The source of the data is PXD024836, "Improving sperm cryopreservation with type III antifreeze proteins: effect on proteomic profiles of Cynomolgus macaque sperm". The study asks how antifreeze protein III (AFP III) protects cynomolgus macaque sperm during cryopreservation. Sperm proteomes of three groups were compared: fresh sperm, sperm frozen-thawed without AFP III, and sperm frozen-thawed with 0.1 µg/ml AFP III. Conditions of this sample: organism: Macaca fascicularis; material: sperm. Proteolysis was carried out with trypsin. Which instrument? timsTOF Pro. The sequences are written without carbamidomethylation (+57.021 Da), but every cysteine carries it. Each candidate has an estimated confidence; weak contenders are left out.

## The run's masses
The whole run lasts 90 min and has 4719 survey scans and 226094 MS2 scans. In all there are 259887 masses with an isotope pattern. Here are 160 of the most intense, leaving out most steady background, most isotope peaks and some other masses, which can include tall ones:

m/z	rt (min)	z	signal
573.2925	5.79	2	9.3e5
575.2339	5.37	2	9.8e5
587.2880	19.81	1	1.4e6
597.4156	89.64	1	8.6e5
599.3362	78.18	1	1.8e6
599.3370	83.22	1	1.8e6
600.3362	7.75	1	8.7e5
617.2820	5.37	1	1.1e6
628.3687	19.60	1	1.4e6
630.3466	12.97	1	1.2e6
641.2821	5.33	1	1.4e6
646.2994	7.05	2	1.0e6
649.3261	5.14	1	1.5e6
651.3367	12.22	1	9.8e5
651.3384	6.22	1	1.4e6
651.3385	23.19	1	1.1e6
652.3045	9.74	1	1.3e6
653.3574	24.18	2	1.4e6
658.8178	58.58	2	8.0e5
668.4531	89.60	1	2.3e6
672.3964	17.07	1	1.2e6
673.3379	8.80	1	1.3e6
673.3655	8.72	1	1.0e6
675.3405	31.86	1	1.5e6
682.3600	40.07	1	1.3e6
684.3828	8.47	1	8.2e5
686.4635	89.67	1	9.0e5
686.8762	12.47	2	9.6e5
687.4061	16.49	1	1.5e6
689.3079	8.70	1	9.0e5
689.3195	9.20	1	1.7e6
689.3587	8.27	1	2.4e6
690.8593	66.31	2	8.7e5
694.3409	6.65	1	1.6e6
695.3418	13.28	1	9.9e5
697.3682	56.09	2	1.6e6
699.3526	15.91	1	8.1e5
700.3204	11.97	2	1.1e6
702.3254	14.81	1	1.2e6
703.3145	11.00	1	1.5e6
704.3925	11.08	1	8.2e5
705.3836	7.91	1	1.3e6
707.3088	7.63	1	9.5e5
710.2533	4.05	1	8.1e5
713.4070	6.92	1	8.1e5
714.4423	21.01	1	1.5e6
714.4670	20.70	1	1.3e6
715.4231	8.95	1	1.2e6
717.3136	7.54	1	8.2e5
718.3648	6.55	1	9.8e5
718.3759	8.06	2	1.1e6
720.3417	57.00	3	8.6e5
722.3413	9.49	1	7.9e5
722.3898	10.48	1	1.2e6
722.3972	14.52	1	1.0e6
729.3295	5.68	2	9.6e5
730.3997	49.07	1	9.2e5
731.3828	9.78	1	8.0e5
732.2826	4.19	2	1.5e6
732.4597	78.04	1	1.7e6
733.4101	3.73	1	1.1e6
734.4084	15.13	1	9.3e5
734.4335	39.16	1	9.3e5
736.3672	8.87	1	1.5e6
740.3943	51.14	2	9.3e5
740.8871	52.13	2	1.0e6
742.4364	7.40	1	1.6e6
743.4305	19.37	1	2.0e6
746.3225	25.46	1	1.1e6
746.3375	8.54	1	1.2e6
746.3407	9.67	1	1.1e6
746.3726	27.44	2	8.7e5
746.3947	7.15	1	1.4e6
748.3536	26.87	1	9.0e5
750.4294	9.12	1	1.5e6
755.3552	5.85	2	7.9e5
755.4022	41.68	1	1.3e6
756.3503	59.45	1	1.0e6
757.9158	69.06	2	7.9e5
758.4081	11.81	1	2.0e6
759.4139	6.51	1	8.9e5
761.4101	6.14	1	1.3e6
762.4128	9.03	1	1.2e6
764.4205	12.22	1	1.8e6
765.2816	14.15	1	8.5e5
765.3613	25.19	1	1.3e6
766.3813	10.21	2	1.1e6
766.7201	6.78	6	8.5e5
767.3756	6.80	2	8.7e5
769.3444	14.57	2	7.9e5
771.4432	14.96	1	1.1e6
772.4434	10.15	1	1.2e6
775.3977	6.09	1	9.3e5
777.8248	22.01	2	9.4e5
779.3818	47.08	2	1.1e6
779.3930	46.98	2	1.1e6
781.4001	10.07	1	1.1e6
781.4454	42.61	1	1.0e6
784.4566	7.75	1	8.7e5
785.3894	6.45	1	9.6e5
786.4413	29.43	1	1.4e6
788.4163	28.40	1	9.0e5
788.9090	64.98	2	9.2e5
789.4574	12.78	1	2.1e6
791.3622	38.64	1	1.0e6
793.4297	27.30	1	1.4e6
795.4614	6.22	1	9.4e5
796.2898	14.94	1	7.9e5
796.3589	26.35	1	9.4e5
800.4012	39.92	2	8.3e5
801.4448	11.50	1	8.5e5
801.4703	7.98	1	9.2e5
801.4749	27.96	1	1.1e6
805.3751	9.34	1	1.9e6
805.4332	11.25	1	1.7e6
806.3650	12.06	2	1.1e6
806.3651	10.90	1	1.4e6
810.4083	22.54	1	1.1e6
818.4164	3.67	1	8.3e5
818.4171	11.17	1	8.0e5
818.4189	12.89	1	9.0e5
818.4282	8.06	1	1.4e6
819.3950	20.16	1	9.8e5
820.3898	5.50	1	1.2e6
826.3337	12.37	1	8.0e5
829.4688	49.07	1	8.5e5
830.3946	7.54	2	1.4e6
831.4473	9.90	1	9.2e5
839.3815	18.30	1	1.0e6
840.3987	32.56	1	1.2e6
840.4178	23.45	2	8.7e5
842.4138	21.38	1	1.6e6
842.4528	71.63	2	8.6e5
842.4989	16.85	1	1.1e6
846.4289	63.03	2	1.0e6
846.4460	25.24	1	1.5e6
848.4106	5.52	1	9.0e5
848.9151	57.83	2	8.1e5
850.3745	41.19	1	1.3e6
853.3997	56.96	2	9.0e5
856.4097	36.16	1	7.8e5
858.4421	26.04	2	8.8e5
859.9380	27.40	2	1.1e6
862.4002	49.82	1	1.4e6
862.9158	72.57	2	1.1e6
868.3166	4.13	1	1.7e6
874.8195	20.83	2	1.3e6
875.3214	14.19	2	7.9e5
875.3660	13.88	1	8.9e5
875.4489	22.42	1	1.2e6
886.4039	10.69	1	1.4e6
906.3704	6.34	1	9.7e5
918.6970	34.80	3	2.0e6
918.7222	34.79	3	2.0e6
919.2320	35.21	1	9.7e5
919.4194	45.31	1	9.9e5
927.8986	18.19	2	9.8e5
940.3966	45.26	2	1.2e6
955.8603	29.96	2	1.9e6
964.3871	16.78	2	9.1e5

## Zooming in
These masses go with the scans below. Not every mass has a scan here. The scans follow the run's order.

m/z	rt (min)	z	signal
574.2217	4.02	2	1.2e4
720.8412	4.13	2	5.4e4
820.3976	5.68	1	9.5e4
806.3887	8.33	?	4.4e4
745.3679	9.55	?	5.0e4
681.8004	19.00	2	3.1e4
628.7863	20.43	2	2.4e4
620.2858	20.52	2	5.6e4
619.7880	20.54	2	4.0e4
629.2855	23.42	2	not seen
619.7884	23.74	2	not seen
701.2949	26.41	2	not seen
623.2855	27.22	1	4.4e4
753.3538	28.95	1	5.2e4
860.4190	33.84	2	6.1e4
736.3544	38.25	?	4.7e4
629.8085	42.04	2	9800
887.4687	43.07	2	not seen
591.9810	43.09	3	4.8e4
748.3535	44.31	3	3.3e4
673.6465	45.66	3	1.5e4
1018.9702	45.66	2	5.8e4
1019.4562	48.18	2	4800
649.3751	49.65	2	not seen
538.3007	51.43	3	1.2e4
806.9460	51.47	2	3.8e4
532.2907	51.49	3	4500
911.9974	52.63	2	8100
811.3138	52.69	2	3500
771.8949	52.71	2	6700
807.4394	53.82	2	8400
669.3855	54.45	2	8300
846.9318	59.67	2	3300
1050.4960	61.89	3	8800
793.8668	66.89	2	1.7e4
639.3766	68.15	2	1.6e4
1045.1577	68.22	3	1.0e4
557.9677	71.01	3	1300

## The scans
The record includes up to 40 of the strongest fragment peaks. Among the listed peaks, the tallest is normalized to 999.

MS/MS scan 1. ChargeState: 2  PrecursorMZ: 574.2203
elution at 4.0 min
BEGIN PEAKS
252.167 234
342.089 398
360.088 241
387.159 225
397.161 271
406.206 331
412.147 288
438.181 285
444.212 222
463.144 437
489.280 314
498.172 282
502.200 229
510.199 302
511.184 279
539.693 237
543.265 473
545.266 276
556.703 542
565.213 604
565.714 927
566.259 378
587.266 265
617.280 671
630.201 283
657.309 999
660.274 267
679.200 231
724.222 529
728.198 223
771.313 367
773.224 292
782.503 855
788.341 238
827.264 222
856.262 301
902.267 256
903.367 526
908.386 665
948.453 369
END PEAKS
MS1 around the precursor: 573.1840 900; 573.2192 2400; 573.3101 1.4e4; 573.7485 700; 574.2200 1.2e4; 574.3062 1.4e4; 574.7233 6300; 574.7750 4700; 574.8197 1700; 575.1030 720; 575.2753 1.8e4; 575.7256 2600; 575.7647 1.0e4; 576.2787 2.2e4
Fragment matches: 342.089: b3-H2O | 397.161: HCV internal | 406.206: y3 | 498.172: DMNH internal | 543.265: y4 | 565.213: precursor-H2O++ | 565.714: precursor-NH3++ | 657.309: y5 | 724.222: b6-H2O | 771.313: y6-NH3 | 788.341: y6 | 902.267: b7 | 903.367: y7
Sequence: EDDMNHCVK (very strong, 99%)

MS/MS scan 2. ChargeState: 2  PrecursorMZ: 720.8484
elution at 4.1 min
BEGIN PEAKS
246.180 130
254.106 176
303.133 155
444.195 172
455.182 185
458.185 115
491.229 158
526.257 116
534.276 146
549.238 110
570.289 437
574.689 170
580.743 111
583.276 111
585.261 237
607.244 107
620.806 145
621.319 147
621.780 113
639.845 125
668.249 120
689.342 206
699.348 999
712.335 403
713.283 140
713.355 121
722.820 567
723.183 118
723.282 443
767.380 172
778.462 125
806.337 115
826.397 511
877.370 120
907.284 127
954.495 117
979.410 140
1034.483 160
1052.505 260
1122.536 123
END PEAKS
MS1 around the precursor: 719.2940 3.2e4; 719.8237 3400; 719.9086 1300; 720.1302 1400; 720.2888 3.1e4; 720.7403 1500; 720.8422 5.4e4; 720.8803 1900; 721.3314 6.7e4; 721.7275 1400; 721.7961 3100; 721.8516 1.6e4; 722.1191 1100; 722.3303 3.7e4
Fragment matches: -
Sequence: no confident match

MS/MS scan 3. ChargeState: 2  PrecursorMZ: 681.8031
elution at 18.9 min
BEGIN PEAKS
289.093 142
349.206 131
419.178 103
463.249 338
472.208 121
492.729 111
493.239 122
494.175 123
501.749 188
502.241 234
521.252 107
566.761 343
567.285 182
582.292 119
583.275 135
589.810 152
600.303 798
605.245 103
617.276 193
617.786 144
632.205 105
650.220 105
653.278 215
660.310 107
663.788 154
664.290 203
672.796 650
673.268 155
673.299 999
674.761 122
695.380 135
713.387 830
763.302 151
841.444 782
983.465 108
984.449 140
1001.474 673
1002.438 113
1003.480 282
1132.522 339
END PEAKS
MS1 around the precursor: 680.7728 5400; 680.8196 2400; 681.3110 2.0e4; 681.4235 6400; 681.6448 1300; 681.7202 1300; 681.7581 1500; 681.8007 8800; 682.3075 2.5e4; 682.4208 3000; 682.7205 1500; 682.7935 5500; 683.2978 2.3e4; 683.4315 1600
Fragment matches: 289.093: CQ internal | 349.206: y3 | 463.249: y4 | 492.729: y8-NH3++ | 566.761: y9++ | 582.292: y5-H2O | 583.275: y5-NH3 | 600.303: y5 | 617.276: y10++ | 632.205: b5-H2O | 650.220: b5 | 672.796: precursor-H2O++ | 673.299: precursor-NH3++ | 695.380: y6-H2O | 713.387: y6 | 763.302: b6 | 841.444: y7 | 983.465: y8-H2O | 984.449: y8-NH3 | 1001.474: y8 | 1132.522: y9
Sequence: ETMCQLHNTTK (very strong, 99%)

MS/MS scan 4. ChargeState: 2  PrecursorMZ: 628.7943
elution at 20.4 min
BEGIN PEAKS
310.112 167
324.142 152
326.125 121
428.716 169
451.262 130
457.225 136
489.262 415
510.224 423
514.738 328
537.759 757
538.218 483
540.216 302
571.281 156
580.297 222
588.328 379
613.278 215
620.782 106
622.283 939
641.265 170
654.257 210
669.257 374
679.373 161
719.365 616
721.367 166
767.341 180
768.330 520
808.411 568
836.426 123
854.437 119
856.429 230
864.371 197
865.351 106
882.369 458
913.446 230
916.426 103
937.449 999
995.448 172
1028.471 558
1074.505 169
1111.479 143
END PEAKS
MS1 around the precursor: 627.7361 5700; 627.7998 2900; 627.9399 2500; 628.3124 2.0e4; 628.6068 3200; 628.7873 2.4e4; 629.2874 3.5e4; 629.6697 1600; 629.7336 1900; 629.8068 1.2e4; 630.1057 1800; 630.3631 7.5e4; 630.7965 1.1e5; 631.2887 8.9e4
Fragment matches: 310.112: DGH internal | 326.125: b6-H2O++ | 428.716: y7++ | 457.225: y8++ | 489.262: y4 | 510.224: a5 | 514.738: y9++ | 538.218: b5 | 571.281: y10++ | 588.328: y5 | 641.265: a6 | 669.257: b6 | 719.365: y6 | 768.330: b7 | 856.429: y7 | 865.351: b8-NH3 | 882.369: b8 | 913.446: y8 | 995.448: b9 | 1028.471: y9
Sequence: DIDGHMVNLDK (very strong, 99%)

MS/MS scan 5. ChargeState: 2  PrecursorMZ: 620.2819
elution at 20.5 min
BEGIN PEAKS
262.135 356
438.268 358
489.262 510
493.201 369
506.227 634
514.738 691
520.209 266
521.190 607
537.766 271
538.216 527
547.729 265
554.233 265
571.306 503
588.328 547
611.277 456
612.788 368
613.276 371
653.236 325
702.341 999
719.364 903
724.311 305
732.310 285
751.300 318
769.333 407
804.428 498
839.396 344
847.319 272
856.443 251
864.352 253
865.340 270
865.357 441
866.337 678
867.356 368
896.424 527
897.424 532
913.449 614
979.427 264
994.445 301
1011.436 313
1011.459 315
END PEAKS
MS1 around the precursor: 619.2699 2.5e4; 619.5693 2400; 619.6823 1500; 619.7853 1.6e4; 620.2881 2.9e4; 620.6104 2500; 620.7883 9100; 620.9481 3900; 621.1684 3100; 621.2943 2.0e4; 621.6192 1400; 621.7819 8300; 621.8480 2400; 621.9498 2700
Fragment matches: -
Sequence: none found

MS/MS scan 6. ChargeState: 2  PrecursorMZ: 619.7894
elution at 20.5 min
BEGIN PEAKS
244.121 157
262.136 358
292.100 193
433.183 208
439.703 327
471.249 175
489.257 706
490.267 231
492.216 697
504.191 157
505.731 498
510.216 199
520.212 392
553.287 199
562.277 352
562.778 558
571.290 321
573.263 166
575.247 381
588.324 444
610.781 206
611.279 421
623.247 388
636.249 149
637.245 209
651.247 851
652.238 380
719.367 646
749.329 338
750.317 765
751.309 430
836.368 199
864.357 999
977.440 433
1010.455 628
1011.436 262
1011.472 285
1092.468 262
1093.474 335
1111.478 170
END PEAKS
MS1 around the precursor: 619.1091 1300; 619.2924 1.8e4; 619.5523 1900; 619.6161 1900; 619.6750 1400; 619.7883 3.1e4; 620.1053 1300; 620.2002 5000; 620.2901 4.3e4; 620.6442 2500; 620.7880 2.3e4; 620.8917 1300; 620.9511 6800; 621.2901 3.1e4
Relative to scan 4, the neutral mass is about 18.01 Da lighter. Recurring here: that scan's y4, y5 and y6. Moved by the same mass: that scan's b5 to 520.212, b6 to 651.247, b7 to 750.317, b8 to 864.357, b9 to 977.440.
Fragment matches: 262.136: y2 | 292.100: D(-18.01)GH internal | 471.249: y4-H2O | 489.257: y4 | 492.216: a5 | 505.731: y9++ | 520.212: b5 | 562.277: y10++ | 588.324: y5 | 610.781: precursor-H2O++ | 611.279: precursor-NH3++ | 651.247: b6 | 719.367: y6 | 750.317: b7 | 836.368: a8 | 864.357: b8 | 977.440: b9 | 1010.455: y9 | 1092.468: b10 | 1093.474: b10 13C
Sequence: DID(-18.01)GHMVNLDK (strong, 85%)

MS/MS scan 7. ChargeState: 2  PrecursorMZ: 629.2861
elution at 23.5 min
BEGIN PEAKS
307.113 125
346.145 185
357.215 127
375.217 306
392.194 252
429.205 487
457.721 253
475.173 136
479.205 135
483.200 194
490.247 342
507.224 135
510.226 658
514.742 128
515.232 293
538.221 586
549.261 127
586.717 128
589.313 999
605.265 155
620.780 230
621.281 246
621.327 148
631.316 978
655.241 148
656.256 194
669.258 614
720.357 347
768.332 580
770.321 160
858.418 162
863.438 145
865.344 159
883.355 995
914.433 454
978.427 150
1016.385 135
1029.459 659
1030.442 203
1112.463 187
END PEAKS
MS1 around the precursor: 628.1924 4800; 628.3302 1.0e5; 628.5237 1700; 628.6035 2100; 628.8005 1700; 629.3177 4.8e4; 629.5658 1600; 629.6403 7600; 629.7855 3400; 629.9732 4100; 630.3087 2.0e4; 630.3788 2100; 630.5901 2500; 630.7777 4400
Against scan 4, this peptide measures about 0.98 Da heavier. Shared peaks include that scan's b5, b6 and b7. Shifted by that mass, divided by the ion's charge: that scan's b8 to 883.355, y4 to 490.247, y5 to 589.313, y6 to 720.357, y7++ to 429.205.
Fragment matches: 357.215: y3-H2O | 375.217: y3 | 429.205: y7++ | 457.721: y8++ | 483.200: HMVN(+0.98) internal | 490.247: y4 | 510.226: a5 | 515.232: y9++ | 538.221: b5 | 589.313: y5 | 620.780: precursor-NH3++ | 621.281: precursor-NH3++ 13C | 669.258: b6 | 720.357: y6 | 768.332: b7 | 865.344: b8-H2O | 883.355: b8 | 914.433: y8 | 978.427: b9-H2O | 1029.459: y9
Sequence: DIDGHMVN(+0.98)LDK (very strong, 99%)

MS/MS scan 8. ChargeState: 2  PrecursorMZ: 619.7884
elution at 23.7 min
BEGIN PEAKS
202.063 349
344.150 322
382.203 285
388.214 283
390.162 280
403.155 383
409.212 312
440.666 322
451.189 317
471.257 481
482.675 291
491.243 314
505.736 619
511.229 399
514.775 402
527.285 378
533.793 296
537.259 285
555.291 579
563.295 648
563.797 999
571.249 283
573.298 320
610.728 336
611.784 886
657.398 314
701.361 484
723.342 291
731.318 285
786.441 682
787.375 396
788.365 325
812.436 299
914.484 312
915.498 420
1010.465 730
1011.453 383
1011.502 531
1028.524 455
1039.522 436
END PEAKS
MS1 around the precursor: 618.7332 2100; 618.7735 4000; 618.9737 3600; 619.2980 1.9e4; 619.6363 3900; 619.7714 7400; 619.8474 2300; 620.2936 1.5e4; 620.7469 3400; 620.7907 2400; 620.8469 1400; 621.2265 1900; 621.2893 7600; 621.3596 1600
Fragment matches: 471.257: y4 | 505.736: y9++ | 701.361: y6 | 1010.465: y9
Sequence: DIDGHMVNLD(-18.01)K (very weak, 25%)

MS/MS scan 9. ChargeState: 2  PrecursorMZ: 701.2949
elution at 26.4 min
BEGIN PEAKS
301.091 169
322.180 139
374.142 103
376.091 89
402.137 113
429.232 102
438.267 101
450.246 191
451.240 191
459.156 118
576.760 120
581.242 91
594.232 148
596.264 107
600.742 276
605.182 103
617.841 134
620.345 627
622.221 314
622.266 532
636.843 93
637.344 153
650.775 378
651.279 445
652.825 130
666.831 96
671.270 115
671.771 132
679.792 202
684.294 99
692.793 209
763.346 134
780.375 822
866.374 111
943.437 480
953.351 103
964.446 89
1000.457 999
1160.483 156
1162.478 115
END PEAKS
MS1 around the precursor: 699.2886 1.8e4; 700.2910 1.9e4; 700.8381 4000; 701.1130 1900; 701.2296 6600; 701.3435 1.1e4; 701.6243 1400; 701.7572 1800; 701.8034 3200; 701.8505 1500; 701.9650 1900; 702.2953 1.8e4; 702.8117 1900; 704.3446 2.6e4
Fragment matches: 301.091: GT(-18.01)C internal | 322.180: y2 | 402.137: b4 | 450.246: y3 | 459.156: b5 | 594.232: a6 | 620.345: y5 | 622.221: b6 | 622.266: y10++ | 650.775: y11++ | 651.279: y11++ 13C | 692.793: precursor-NH3++ | 763.346: y6-NH3 | 780.375: y6 | 943.437: y7 | 1000.457: y8 | 1160.483: y9
Sequence: TGT(-18.01)CGYCGLQFR (moderate, 80%); else T(-18.01)GTCGYCGLQFR (very weak, 5%)
The doubt is over which residue is modified.

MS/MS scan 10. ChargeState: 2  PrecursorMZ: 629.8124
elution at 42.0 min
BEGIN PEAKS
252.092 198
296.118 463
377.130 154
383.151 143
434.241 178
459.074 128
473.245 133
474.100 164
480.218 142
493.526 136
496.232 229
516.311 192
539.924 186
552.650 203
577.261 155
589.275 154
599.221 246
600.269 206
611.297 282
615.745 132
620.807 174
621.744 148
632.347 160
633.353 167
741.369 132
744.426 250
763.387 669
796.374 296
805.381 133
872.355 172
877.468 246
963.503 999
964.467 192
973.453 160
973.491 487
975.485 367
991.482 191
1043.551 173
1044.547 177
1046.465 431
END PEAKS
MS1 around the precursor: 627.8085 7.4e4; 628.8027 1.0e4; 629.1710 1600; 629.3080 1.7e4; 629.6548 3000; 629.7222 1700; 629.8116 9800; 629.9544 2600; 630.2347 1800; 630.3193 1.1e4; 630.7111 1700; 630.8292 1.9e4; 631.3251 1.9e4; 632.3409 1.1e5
Fragment matches: 296.118: b3 | 383.151: b4 | 473.245: y9-H2O++ | 496.232: b5 | 620.807: precursor-H2O++ | 632.347: y6 | 763.387: y7 | 872.355: b9 | 963.503: y9
Sequence: T(-18.01)DPSIMGGMIVR (very weak, 25%); else TD(-18.01)PSIMGGMIVR (very weak, 15%)
The doubt is over which residue is modified.

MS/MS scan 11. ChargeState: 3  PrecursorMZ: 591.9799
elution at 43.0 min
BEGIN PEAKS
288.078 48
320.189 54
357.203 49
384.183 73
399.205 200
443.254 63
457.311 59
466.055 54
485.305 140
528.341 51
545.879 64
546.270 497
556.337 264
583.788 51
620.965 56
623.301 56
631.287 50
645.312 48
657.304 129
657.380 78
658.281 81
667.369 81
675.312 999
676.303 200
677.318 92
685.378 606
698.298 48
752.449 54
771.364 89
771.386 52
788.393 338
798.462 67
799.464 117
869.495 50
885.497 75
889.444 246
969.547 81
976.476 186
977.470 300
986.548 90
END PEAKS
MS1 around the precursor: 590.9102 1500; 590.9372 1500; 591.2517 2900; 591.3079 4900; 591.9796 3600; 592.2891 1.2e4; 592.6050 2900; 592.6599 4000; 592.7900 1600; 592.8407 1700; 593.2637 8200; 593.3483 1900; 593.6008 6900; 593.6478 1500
Fragment matches: 399.205: y3 | 443.254: b9++ | 457.311: a5 | 485.305: b5 | 528.341: a6 | 546.270: y4 | 556.337: b6 | 645.312: y11++ | 657.304: y5-H2O | 658.281: y5-NH3 | 667.369: b7-H2O | 675.312: y5 | 685.378: b7 | 771.364: y6-NH3 | 788.393: y6 | 798.462: b8 | 885.497: b9 | 889.444: y7 | 976.476: y8 | 986.548: b10
Sequence: KGSLVAELSTIEFSHR (very strong, 99%)

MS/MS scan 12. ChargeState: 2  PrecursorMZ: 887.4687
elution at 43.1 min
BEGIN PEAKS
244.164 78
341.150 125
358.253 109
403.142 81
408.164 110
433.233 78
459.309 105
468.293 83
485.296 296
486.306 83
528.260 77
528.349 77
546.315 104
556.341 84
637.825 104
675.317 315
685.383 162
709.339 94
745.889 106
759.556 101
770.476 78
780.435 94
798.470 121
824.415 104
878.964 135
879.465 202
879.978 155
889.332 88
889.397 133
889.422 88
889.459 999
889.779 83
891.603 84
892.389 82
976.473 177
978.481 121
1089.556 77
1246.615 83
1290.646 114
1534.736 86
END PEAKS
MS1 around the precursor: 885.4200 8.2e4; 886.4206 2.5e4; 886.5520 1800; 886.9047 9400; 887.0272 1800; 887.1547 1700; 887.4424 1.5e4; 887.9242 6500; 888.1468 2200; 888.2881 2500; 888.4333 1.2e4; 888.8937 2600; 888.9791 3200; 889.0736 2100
The same neutral mass as scan 11, at another charge and at about the same time. Shared peaks include scan 11's b5, b6, b7, b8, y5, y7 and y8.
Fragment matches: 485.296: b5 | 528.260: y4-H2O | 528.349: a6 | 556.341: b6 | 675.317: y5 | 685.383: b7 | 770.476: a8 | 798.470: b8 | 878.964: precursor-NH3++ | 879.465: precursor-NH3++ 13C | 889.459: y7 | 976.473: y8 | 1089.556: y9
Sequence: KGSLVAELSTIEFSHR (strong, 90%)

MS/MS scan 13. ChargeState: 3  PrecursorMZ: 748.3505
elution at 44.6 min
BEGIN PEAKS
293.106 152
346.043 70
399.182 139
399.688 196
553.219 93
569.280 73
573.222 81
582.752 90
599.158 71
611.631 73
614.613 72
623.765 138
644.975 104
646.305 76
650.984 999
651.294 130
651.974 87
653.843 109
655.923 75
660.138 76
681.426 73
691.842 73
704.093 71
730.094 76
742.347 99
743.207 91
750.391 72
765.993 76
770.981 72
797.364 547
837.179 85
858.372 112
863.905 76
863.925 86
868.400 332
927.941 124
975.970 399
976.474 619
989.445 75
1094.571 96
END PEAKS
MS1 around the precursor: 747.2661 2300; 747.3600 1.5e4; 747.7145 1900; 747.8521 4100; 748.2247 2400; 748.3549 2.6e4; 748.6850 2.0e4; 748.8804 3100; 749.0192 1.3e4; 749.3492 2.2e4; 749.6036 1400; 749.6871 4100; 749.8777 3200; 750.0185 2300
Fragment matches: 293.106: b2 | 399.182: y6++ | 569.280: y4 | 650.984: y16+++ | 742.347: precursor-H2O+++ | 797.364: y6 | 868.400: y7 | 975.970: y16++ | 976.474: y16++ 13C | 1094.571: y9
Sequence: YEPETNQWTLIAPMHEQR (strong, 90%)

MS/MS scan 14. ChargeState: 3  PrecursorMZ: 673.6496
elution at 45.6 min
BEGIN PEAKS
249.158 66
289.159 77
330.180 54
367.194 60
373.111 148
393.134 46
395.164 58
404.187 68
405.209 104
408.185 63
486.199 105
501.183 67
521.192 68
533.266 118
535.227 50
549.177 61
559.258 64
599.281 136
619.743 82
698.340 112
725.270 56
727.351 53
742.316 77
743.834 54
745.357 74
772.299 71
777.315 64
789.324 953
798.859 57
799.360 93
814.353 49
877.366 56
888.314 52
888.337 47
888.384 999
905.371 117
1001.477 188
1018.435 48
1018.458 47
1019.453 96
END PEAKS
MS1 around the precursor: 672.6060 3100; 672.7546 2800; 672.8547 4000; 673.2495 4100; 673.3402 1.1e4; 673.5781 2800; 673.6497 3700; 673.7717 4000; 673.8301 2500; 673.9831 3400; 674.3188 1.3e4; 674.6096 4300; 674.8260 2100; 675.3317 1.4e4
Fragment matches: 249.158: a2 | 289.159: y2 | 373.111: PDC internal | 395.164: y7++ | 404.187: y3 | 405.209: b3 | 486.199: PDCL internal | 533.266: b4 | 535.227: y4 | 599.281: PDCLL internal | 743.834: y13++ | 772.299: y7-NH3 | 789.324: y7 | 798.859: y14-H2O++ | 799.360: y14-NH3++ | 888.337: b7-NH3 | 888.384: y8 | 905.371: b7 | 1001.477: y9 | 1018.458: b8
Sequence: YLQQPDCLLVGT(-18.01)NMDNR (strong, 85%)

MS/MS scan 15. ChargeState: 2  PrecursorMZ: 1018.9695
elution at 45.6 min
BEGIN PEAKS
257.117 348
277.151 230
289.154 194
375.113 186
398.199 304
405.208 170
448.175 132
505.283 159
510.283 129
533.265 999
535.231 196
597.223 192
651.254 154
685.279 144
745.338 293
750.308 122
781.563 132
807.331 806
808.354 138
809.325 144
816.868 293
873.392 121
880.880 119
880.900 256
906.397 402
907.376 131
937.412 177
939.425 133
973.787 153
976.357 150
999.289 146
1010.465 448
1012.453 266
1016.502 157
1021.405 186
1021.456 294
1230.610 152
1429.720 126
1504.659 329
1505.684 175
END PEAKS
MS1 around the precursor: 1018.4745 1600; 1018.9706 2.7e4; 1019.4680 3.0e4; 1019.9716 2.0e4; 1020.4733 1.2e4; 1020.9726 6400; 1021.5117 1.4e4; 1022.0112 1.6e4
Relative to scan 14, the neutral mass is about 18.00 Da heavier. The peaks in common include scan 14's b3, b4 and y2. Moved by the same mass: that scan's y7 to 807.331, y8 to 906.397.
Fragment matches: 277.151: b2 | 289.154: y2 | 405.208: b3 | 533.265: b4 | 745.338: b6 | 750.308: y6 | 807.331: y7 | 808.354: y14-NH3++ | 816.868: y14++ | 880.900: y15++ | 906.397: y8 | 1010.465: precursor-NH3++ | 1230.610: b10 | 1504.659: y13
Sequence: YLQQPDCLLVGTNMDNR (very strong, 99%)

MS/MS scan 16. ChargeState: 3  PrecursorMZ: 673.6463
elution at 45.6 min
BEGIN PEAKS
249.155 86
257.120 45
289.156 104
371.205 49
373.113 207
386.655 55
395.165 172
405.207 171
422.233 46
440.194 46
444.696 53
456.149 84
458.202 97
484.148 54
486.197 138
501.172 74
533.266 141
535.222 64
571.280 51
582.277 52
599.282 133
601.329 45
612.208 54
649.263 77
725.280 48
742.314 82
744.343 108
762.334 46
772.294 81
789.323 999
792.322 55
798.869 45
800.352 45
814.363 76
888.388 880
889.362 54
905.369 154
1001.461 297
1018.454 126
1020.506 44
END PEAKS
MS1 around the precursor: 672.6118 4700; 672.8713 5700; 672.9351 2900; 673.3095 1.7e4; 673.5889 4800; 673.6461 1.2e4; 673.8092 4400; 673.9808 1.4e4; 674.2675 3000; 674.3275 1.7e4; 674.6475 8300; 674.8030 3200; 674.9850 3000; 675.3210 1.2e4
The same precursor as scan 14 and at about the same time. The peaks in common include that scan's b7, b8, y2, y4, y7, y7++, y8 and y9.
Fragment matches: 249.155: a2 | 257.120: QQ internal | 289.156: y2 | 373.113: PDC internal | 386.655: y7-NH3++ | 395.165: y7++ | 405.207: b3 | 444.696: y8++ | 486.197: PDCL internal | 501.172: QPDC internal | 533.266: b4 | 535.222: y4 | 599.282: PDCLL internal | 649.263: y5 | 772.294: y7-NH3 | 789.323: y7 | 798.869: y14-H2O++ | 888.388: y8 | 905.369: b7 | 1001.461: y9 | 1018.454: b8
Sequence: YLQQPDCLLVGT(-18.01)NMDNR (strong, 85%)

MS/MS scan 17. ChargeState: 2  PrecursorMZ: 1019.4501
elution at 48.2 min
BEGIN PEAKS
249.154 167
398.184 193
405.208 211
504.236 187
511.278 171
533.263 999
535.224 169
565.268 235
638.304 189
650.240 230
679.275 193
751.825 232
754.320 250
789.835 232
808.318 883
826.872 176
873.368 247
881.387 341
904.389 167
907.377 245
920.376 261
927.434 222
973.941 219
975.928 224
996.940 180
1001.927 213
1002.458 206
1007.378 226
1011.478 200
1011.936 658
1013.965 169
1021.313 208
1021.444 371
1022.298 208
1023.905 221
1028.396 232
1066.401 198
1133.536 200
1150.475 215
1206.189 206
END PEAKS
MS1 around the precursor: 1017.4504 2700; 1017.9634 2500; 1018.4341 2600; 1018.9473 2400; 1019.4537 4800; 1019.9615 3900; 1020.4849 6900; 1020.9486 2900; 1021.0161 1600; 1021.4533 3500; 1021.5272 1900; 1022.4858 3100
Against scan 15, the neutral mass is about 0.96 Da heavier. Recurring here: that scan's b3 and b4. Shifted by that mass, divided by the ion's charge: scan 15's y8 to 907.377, y15++ to 881.387.
Fragment matches: 249.154: a2 | 405.208: b3 | 533.263: b4 | 535.224: y4 | 650.240: y5 | 808.318: y7 | 881.387: y15++ | 907.377: y8 | 1002.458: y9-H2O | 1133.536: y10
Sequence: YLQQPDCLLVGTN(+0.98)MDNR (moderate, 65%)

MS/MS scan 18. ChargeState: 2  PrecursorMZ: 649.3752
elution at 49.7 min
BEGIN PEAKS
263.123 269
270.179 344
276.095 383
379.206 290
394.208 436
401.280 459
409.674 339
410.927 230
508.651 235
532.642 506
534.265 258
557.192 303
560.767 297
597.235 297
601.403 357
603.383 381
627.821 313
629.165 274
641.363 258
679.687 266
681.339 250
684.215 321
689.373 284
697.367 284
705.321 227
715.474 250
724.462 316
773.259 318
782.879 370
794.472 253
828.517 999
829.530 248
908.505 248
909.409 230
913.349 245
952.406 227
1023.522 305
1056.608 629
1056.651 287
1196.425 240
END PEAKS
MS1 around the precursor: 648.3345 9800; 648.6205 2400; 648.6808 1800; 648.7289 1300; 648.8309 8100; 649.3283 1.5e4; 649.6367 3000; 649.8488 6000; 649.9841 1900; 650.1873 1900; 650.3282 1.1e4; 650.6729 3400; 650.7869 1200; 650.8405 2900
Fragment matches: 401.280: y3 | 601.403: y5 | 697.367: b6 | 828.517: y7 | 1056.608: y9
Sequence: LQNNNLLSIIR (weak, 40%)

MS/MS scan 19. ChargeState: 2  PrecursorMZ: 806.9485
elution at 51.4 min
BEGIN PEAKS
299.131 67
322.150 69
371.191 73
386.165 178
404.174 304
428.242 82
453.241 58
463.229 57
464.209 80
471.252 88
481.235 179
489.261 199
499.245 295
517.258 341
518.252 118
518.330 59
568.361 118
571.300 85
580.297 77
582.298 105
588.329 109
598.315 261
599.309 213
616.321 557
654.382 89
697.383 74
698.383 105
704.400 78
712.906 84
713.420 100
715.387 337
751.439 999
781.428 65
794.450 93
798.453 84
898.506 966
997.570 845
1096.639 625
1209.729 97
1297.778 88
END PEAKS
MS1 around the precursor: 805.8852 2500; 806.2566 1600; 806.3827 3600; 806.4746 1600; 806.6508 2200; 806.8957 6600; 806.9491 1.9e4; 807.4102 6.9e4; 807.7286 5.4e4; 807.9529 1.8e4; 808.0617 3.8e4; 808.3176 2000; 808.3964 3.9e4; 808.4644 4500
Fragment matches: 299.131: b3-H2O | 322.150: PSH internal | 386.165: b4-H2O | 404.174: b4 | 428.242: QSLV internal | 489.261: a5 | 499.245: b5-H2O | 517.258: b5 | 588.329: a6 | 598.315: b6-H2O | 599.309: b6-NH3 | 616.321: b6 | 654.382: y6 | 697.383: b7-H2O | 704.400: y13-NH3++ | 712.906: y13++ | 715.387: b7 | 751.439: y7 | 898.506: y8 | 997.570: y9 | 1096.639: y10 | 1209.729: y11
Sequence: TSQSLVVFPSHLLGK (very strong, 99%)

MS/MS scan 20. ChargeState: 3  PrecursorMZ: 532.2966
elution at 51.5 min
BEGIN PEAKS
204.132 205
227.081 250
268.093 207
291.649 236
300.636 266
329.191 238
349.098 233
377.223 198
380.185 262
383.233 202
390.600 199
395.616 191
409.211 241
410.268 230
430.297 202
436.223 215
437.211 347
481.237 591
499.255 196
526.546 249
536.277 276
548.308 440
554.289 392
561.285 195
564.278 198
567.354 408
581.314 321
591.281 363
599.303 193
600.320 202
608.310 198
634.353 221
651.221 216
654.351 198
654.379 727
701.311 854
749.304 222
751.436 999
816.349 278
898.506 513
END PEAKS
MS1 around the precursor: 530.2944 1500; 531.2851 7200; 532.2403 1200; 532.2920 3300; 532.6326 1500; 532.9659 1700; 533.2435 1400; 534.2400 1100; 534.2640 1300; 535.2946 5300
Fragment matches: 204.132: y2 | 430.297: y4 | 481.237: b5-H2O | 567.354: y5 | 654.379: y6 | 751.436: y7 | 898.506: y8
Sequence: T(-18.01)SQSLVVFPSHLLGK (very weak, 15%); else TSQS(-18.01)LVVFPSHLLGK (very weak, 10%); else TS(-18.01)QSLVVFPSHLLGK (very weak, 10%)
The doubt is over which residue is modified.

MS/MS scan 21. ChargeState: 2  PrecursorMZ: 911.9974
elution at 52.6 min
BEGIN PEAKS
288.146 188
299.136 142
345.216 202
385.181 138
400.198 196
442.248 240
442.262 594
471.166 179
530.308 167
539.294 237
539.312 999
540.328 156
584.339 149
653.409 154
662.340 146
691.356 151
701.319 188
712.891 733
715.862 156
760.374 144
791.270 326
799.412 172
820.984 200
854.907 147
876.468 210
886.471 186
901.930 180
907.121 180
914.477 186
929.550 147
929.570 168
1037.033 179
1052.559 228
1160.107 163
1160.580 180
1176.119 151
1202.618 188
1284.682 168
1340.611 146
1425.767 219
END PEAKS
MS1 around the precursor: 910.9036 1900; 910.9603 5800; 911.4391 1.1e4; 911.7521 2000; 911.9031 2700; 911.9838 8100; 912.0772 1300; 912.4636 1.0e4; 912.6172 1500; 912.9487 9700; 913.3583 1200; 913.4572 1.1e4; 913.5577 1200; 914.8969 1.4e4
Fragment matches: 442.262: y4 | 539.312: y5 | 712.891: y12++ | 876.468: y15++ | 1284.682: b11
Sequence: ADVIPVHYYLIPPPTK (strong, 90%)

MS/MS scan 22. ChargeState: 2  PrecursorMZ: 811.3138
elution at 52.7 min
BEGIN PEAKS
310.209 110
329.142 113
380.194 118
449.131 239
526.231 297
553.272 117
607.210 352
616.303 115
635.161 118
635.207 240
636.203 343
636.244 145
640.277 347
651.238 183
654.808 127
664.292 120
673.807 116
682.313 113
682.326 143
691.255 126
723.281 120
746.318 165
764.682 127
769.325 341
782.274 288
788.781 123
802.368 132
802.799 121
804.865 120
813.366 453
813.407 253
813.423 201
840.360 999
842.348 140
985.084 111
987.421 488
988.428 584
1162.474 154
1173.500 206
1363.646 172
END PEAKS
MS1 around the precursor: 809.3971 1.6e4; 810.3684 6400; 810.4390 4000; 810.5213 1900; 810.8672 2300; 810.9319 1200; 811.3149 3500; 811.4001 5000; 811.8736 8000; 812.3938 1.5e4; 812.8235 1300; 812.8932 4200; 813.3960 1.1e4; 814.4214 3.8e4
Fragment matches: 449.131: b4 | 526.231: y4 | 607.210: a5 | 635.207: b5 | 636.244: y10-NH3++ | 640.277: y5 | 769.325: y6 | 782.274: b6 | 802.799: precursor-NH3++ | 840.360: y7 | 987.421: y8 | 988.428: y8 13C | 1173.500: y9
Sequence: MDSDWFAENYMGR (strong, 90%)

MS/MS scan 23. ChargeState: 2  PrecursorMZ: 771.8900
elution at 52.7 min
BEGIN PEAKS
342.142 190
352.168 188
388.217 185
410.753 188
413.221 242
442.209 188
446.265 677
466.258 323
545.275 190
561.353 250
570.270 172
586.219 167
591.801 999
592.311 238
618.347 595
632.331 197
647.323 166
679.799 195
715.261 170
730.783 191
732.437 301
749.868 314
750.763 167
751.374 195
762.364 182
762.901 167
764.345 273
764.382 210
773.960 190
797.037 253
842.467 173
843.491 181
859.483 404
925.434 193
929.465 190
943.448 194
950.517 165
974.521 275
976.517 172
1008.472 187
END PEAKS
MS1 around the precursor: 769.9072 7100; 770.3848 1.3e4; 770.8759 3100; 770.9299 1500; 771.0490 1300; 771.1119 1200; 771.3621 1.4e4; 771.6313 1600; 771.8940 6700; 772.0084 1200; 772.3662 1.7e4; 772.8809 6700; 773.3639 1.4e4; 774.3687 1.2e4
Fragment matches: 342.142: D(-18.01)FP internal | 446.265: y4 | 591.801: y11-NH3++ | 618.347: y6 | 762.901: precursor-H2O++ | 842.467: y8-NH3 | 859.483: y8 | 925.434: b8 | 974.521: y9 | 1008.472: b9-H2O
Sequence: VD(-18.01)FPQDQLTALTGR (very weak, 35%)

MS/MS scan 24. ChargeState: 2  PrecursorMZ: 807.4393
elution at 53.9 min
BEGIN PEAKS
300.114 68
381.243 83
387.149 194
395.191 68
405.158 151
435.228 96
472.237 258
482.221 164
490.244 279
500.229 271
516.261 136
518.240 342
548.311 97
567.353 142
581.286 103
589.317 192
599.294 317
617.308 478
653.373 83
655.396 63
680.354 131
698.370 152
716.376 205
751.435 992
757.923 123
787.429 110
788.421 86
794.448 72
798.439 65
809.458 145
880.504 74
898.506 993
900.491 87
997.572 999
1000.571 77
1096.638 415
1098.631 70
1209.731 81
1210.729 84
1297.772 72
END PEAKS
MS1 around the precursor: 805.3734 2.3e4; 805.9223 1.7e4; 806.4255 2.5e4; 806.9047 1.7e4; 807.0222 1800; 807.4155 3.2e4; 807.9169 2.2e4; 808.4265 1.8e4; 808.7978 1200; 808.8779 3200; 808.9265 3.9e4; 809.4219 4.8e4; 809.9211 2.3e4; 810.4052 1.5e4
Against scan 19, this peptide measures about 0.98 Da heavier. Shared peaks include that scan's y7, y8, y9, y10 and y11. Moved by the same mass: scan 19's b4 to 405.158, b5 to 518.240, b6 to 617.308, b7 to 716.376.
Fragment matches: 300.114: b3-H2O | 387.149: b4-H2O | 405.158: b4 | 435.228: PSHL internal | 490.244: a5 | 500.229: b5-H2O | 518.240: b5 | 548.311: PSHLL internal | 567.353: y5 | 589.317: a6 | 599.294: b6-H2O | 617.308: b6 | 698.370: b7-H2O | 716.376: b7 | 751.435: y7 | 798.439: precursor-H2O++ | 898.506: y8 | 997.572: y9 | 1096.638: y10 | 1209.731: y11 | 1210.729: y11 13C
Sequence: TSQ(+0.98)SLVVFPSHLLGK (strong, 85%)

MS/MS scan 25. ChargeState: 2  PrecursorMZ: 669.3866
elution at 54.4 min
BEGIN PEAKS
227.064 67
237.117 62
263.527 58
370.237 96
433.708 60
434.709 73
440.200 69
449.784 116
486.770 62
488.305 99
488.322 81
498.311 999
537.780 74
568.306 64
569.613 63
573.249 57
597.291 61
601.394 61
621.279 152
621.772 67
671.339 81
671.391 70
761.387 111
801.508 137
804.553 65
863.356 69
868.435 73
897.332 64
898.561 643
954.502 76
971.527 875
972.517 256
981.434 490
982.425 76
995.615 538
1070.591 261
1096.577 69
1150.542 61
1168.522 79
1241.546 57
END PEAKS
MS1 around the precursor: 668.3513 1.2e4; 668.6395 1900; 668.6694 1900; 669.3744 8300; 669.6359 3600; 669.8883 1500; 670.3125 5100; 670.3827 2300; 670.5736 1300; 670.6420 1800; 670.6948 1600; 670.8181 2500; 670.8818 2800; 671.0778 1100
Fragment matches: 227.064: b2-NH3 | 449.784: y8++ | 488.305: y4 | 498.311: y9++ | 601.394: y5 | 801.508: y7 | 898.561: y8 | 995.615: y9
Sequence: ENVPPSLLLLSR (strong, 90%)

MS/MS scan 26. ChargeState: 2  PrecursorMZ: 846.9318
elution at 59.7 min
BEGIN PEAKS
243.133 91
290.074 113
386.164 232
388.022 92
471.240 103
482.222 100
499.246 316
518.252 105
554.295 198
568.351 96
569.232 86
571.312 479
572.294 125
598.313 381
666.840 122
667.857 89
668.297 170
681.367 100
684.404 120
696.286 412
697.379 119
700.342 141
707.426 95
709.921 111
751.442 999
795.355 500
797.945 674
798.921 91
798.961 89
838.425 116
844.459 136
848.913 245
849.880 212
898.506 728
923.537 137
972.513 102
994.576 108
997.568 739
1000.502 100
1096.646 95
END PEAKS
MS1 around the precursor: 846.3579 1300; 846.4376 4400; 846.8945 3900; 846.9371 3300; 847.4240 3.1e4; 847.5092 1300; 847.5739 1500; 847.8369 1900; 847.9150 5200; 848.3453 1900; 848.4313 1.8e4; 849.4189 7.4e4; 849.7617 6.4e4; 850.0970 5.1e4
Relative to scan 19, this peptide measures about 79.97 Da heavier. The peaks in common include scan 19's y7, y8, y9 and y10. Moved by the same mass: scan 19's b6 to 696.286, b7 to 795.355.
Fragment matches: 386.164: b4-H3PO4 | 499.246: b5-H3PO4 | 598.313: b6-H3PO4 | 668.297: a6 | 696.286: b6 | 697.379: b7-H3PO4 | 751.442: y7 | 795.355: b7 | 797.945: precursor-H3PO4++ | 838.425: precursor-NH3++ | 844.459: b8-H3PO4 | 898.506: y8 | 997.568: y9 | 1096.646: y10
Sequence: TSQS(+79.97)LVVFPSHLLGK (moderate, 65%); else TS(+79.97)QSLVVFPSHLLGK (very weak, 15%); else T(+79.97)SQSLVVFPSHLLGK (very weak, 5%)
The doubt is over which residue is modified.

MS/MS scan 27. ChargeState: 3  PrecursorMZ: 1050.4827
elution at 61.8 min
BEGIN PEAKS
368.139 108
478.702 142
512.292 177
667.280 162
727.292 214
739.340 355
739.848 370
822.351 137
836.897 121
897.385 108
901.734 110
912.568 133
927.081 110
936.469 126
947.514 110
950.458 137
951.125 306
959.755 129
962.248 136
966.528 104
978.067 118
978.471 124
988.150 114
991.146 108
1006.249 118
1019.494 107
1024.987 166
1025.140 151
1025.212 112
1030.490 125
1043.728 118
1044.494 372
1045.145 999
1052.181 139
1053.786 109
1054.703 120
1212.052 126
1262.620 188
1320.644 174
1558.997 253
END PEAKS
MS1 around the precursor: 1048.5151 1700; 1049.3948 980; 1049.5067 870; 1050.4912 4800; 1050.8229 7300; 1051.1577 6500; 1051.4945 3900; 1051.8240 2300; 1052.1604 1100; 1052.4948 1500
Fragment matches: 727.292: b7 | 739.340: y14++ | 739.848: y14++ 13C | 950.458: y26+++ | 1044.494: precursor-H2O+++ | 1262.620: y23++
Sequence: EGNPNNTLDFLWLGTPSTM(+15.99)TTSASSHLNK (weak, 60%)

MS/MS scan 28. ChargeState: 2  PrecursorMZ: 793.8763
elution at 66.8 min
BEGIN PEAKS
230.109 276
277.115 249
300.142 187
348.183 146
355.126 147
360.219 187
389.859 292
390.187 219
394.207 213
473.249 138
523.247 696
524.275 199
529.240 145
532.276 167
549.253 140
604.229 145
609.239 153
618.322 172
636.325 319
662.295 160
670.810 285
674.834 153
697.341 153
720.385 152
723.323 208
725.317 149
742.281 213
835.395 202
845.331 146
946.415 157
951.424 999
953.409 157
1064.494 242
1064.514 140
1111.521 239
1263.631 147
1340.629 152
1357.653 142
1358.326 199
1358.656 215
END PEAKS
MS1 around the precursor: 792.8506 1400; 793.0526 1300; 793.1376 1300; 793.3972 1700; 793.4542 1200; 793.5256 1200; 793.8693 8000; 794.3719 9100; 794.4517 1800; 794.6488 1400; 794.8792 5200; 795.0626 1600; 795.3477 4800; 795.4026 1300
Fragment matches: 230.109: y2 | 394.207: b3 | 523.247: b4 | 604.229: y5 | 618.322: b5-H2O | 636.325: b5 | 662.295: y11-NH3++ | 670.810: y11++ | 951.424: y8 | 1064.514: y9 | 1340.629: y11 | 1357.653: b11 | 1358.656: b11 13C
Sequence: FVFEIPLHEMNPN (very strong, 99%)

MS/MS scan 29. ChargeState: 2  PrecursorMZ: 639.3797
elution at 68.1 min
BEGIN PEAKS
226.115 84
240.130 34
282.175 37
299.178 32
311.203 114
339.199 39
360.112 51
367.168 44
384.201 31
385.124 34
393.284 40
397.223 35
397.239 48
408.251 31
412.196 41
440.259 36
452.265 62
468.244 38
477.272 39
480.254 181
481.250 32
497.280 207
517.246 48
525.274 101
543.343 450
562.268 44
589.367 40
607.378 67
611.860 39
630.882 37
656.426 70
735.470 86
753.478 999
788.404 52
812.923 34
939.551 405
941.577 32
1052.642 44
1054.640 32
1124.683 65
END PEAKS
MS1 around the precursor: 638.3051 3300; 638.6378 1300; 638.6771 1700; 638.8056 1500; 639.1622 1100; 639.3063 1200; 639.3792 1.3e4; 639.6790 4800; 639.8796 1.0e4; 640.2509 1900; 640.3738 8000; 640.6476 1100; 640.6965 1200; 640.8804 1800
Fragment matches: 226.115: b3 | 311.203: a4 | 339.199: b4 | 397.239: PLSV internal | 497.280: a5 | 525.274: b5 | 543.343: y5 | 607.378: PLPLSV internal | 656.426: y6 | 735.470: y7-H2O | 753.478: y7 | 939.551: y8 | 1052.642: y9
Sequence: GPALWPLPLSVK (strong, 90%)

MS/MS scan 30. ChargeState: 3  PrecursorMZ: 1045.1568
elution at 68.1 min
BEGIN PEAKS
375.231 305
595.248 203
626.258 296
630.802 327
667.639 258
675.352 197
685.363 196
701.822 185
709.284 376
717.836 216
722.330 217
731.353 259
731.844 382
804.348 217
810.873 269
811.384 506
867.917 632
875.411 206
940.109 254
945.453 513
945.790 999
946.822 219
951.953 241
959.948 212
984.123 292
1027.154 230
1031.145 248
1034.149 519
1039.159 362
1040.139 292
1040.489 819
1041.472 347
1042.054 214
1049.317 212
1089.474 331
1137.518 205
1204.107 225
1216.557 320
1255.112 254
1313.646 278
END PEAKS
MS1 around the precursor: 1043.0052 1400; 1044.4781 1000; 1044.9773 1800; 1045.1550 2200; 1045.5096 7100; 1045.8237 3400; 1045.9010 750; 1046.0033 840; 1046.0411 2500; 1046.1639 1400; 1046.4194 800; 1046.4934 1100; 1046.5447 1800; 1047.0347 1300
Fragment matches: 626.258: b6 | 630.802: y12-NH3++ | 685.363: y6 | 709.284: b7-H2O | 731.353: y14++ | 1039.159: precursor-H2O+++ | 1204.107: y22++
Sequence: EGNPNNTLDFLWLGTPSTMTTSASSHLNK (weak, 60%)

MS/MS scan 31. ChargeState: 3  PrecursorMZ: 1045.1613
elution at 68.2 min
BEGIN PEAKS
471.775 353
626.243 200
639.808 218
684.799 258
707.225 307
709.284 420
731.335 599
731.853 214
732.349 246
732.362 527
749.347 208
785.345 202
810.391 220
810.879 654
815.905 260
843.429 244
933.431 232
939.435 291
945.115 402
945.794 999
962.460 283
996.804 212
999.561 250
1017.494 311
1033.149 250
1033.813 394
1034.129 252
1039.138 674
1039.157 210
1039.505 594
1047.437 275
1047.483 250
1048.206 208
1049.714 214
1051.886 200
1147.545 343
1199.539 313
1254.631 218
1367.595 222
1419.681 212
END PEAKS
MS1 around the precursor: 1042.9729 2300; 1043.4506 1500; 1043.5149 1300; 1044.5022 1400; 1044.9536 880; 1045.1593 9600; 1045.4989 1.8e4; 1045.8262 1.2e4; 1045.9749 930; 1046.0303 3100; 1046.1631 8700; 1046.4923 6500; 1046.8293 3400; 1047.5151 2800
Fragment matches: 626.243: b6 | 709.284: b7-H2O | 810.391: y16++ | 843.429: y8 | 1039.157: precursor-H2O+++ | 1039.505: precursor-NH3+++ | 1147.545: y21++ | 1254.631: y23++
Sequence: EGNPNNTLDFLWLGTPSTMTTSASSHLNK (weak, 60%)

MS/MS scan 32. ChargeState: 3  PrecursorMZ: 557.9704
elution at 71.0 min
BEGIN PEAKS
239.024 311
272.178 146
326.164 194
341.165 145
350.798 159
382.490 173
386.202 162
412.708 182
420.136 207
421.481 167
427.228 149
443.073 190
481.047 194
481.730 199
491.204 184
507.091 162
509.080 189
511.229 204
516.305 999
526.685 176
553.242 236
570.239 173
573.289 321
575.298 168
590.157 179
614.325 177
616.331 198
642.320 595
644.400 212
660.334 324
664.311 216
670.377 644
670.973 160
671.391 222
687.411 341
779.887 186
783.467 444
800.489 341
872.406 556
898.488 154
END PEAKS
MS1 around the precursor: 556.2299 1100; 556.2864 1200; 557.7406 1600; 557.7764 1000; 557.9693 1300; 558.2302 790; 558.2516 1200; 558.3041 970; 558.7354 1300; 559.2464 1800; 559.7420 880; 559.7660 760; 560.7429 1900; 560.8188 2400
Fragment matches: 516.305: y4 | 573.289: b5 | 642.320: b6-H2O | 660.334: b6 | 670.377: y5-NH3 | 687.411: y5 | 783.467: y6-NH3 | 800.489: y6 | 872.406: b8 | 898.488: y7-NH3
Sequence: FPSQLSPDLK(+43.01)DLLR (weak, 40%)

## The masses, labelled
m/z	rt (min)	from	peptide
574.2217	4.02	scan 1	EDDMNHCVK
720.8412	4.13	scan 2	no label
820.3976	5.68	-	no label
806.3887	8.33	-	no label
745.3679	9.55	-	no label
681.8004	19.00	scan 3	ETMCQLHNTTK
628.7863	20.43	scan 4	DIDGHMVNLDK
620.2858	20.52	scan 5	no label
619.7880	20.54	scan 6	DID(-18.01)GHMVNLDK
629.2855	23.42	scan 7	DIDGHMVN(+0.98)LDK
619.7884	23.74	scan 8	DIDGHMVNLD(-18.01)K (only a guess)
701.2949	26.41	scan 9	TGT(-18.01)CGYCGLQFR (site uncertain)
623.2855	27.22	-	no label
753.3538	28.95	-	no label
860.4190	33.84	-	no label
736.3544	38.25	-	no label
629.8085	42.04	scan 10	T(-18.01)DPSIMGGMIVR (only a guess)
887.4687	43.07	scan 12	KGSLVAELSTIEFSHR
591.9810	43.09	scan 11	KGSLVAELSTIEFSHR
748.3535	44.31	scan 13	YEPETNQWTLIAPMHEQR
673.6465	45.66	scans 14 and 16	YLQQPDCLLVGT(-18.01)NMDNR
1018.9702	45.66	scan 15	YLQQPDCLLVGTNMDNR
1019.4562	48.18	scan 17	YLQQPDCLLVGTN(+0.98)MDNR (uncertain)
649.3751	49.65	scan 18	LQNNNLLSIIR (only a guess)
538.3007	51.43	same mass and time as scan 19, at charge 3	TSQSLVVFPSHLLGK
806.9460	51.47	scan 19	TSQSLVVFPSHLLGK
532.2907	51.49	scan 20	T(-18.01)SQSLVVFPSHLLGK (only a guess)
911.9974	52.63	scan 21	ADVIPVHYYLIPPPTK
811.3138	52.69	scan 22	MDSDWFAENYMGR
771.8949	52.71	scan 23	VD(-18.01)FPQDQLTALTGR (only a guess)
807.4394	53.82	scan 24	TSQ(+0.98)SLVVFPSHLLGK
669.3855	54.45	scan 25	ENVPPSLLLLSR
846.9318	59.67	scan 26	TSQS(+79.97)LVVFPSHLLGK (site uncertain)
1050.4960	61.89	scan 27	EGNPNNTLDFLWLGTPSTM(+15.99)TTSASSHLNK (uncertain)
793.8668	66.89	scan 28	FVFEIPLHEMNPN
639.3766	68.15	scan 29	GPALWPLPLSVK
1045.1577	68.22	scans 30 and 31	EGNPNNTLDFLWLGTPSTMTTSASSHLNK (uncertain)
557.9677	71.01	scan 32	FPSQLSPDLK(+43.01)DLLR (only a guess)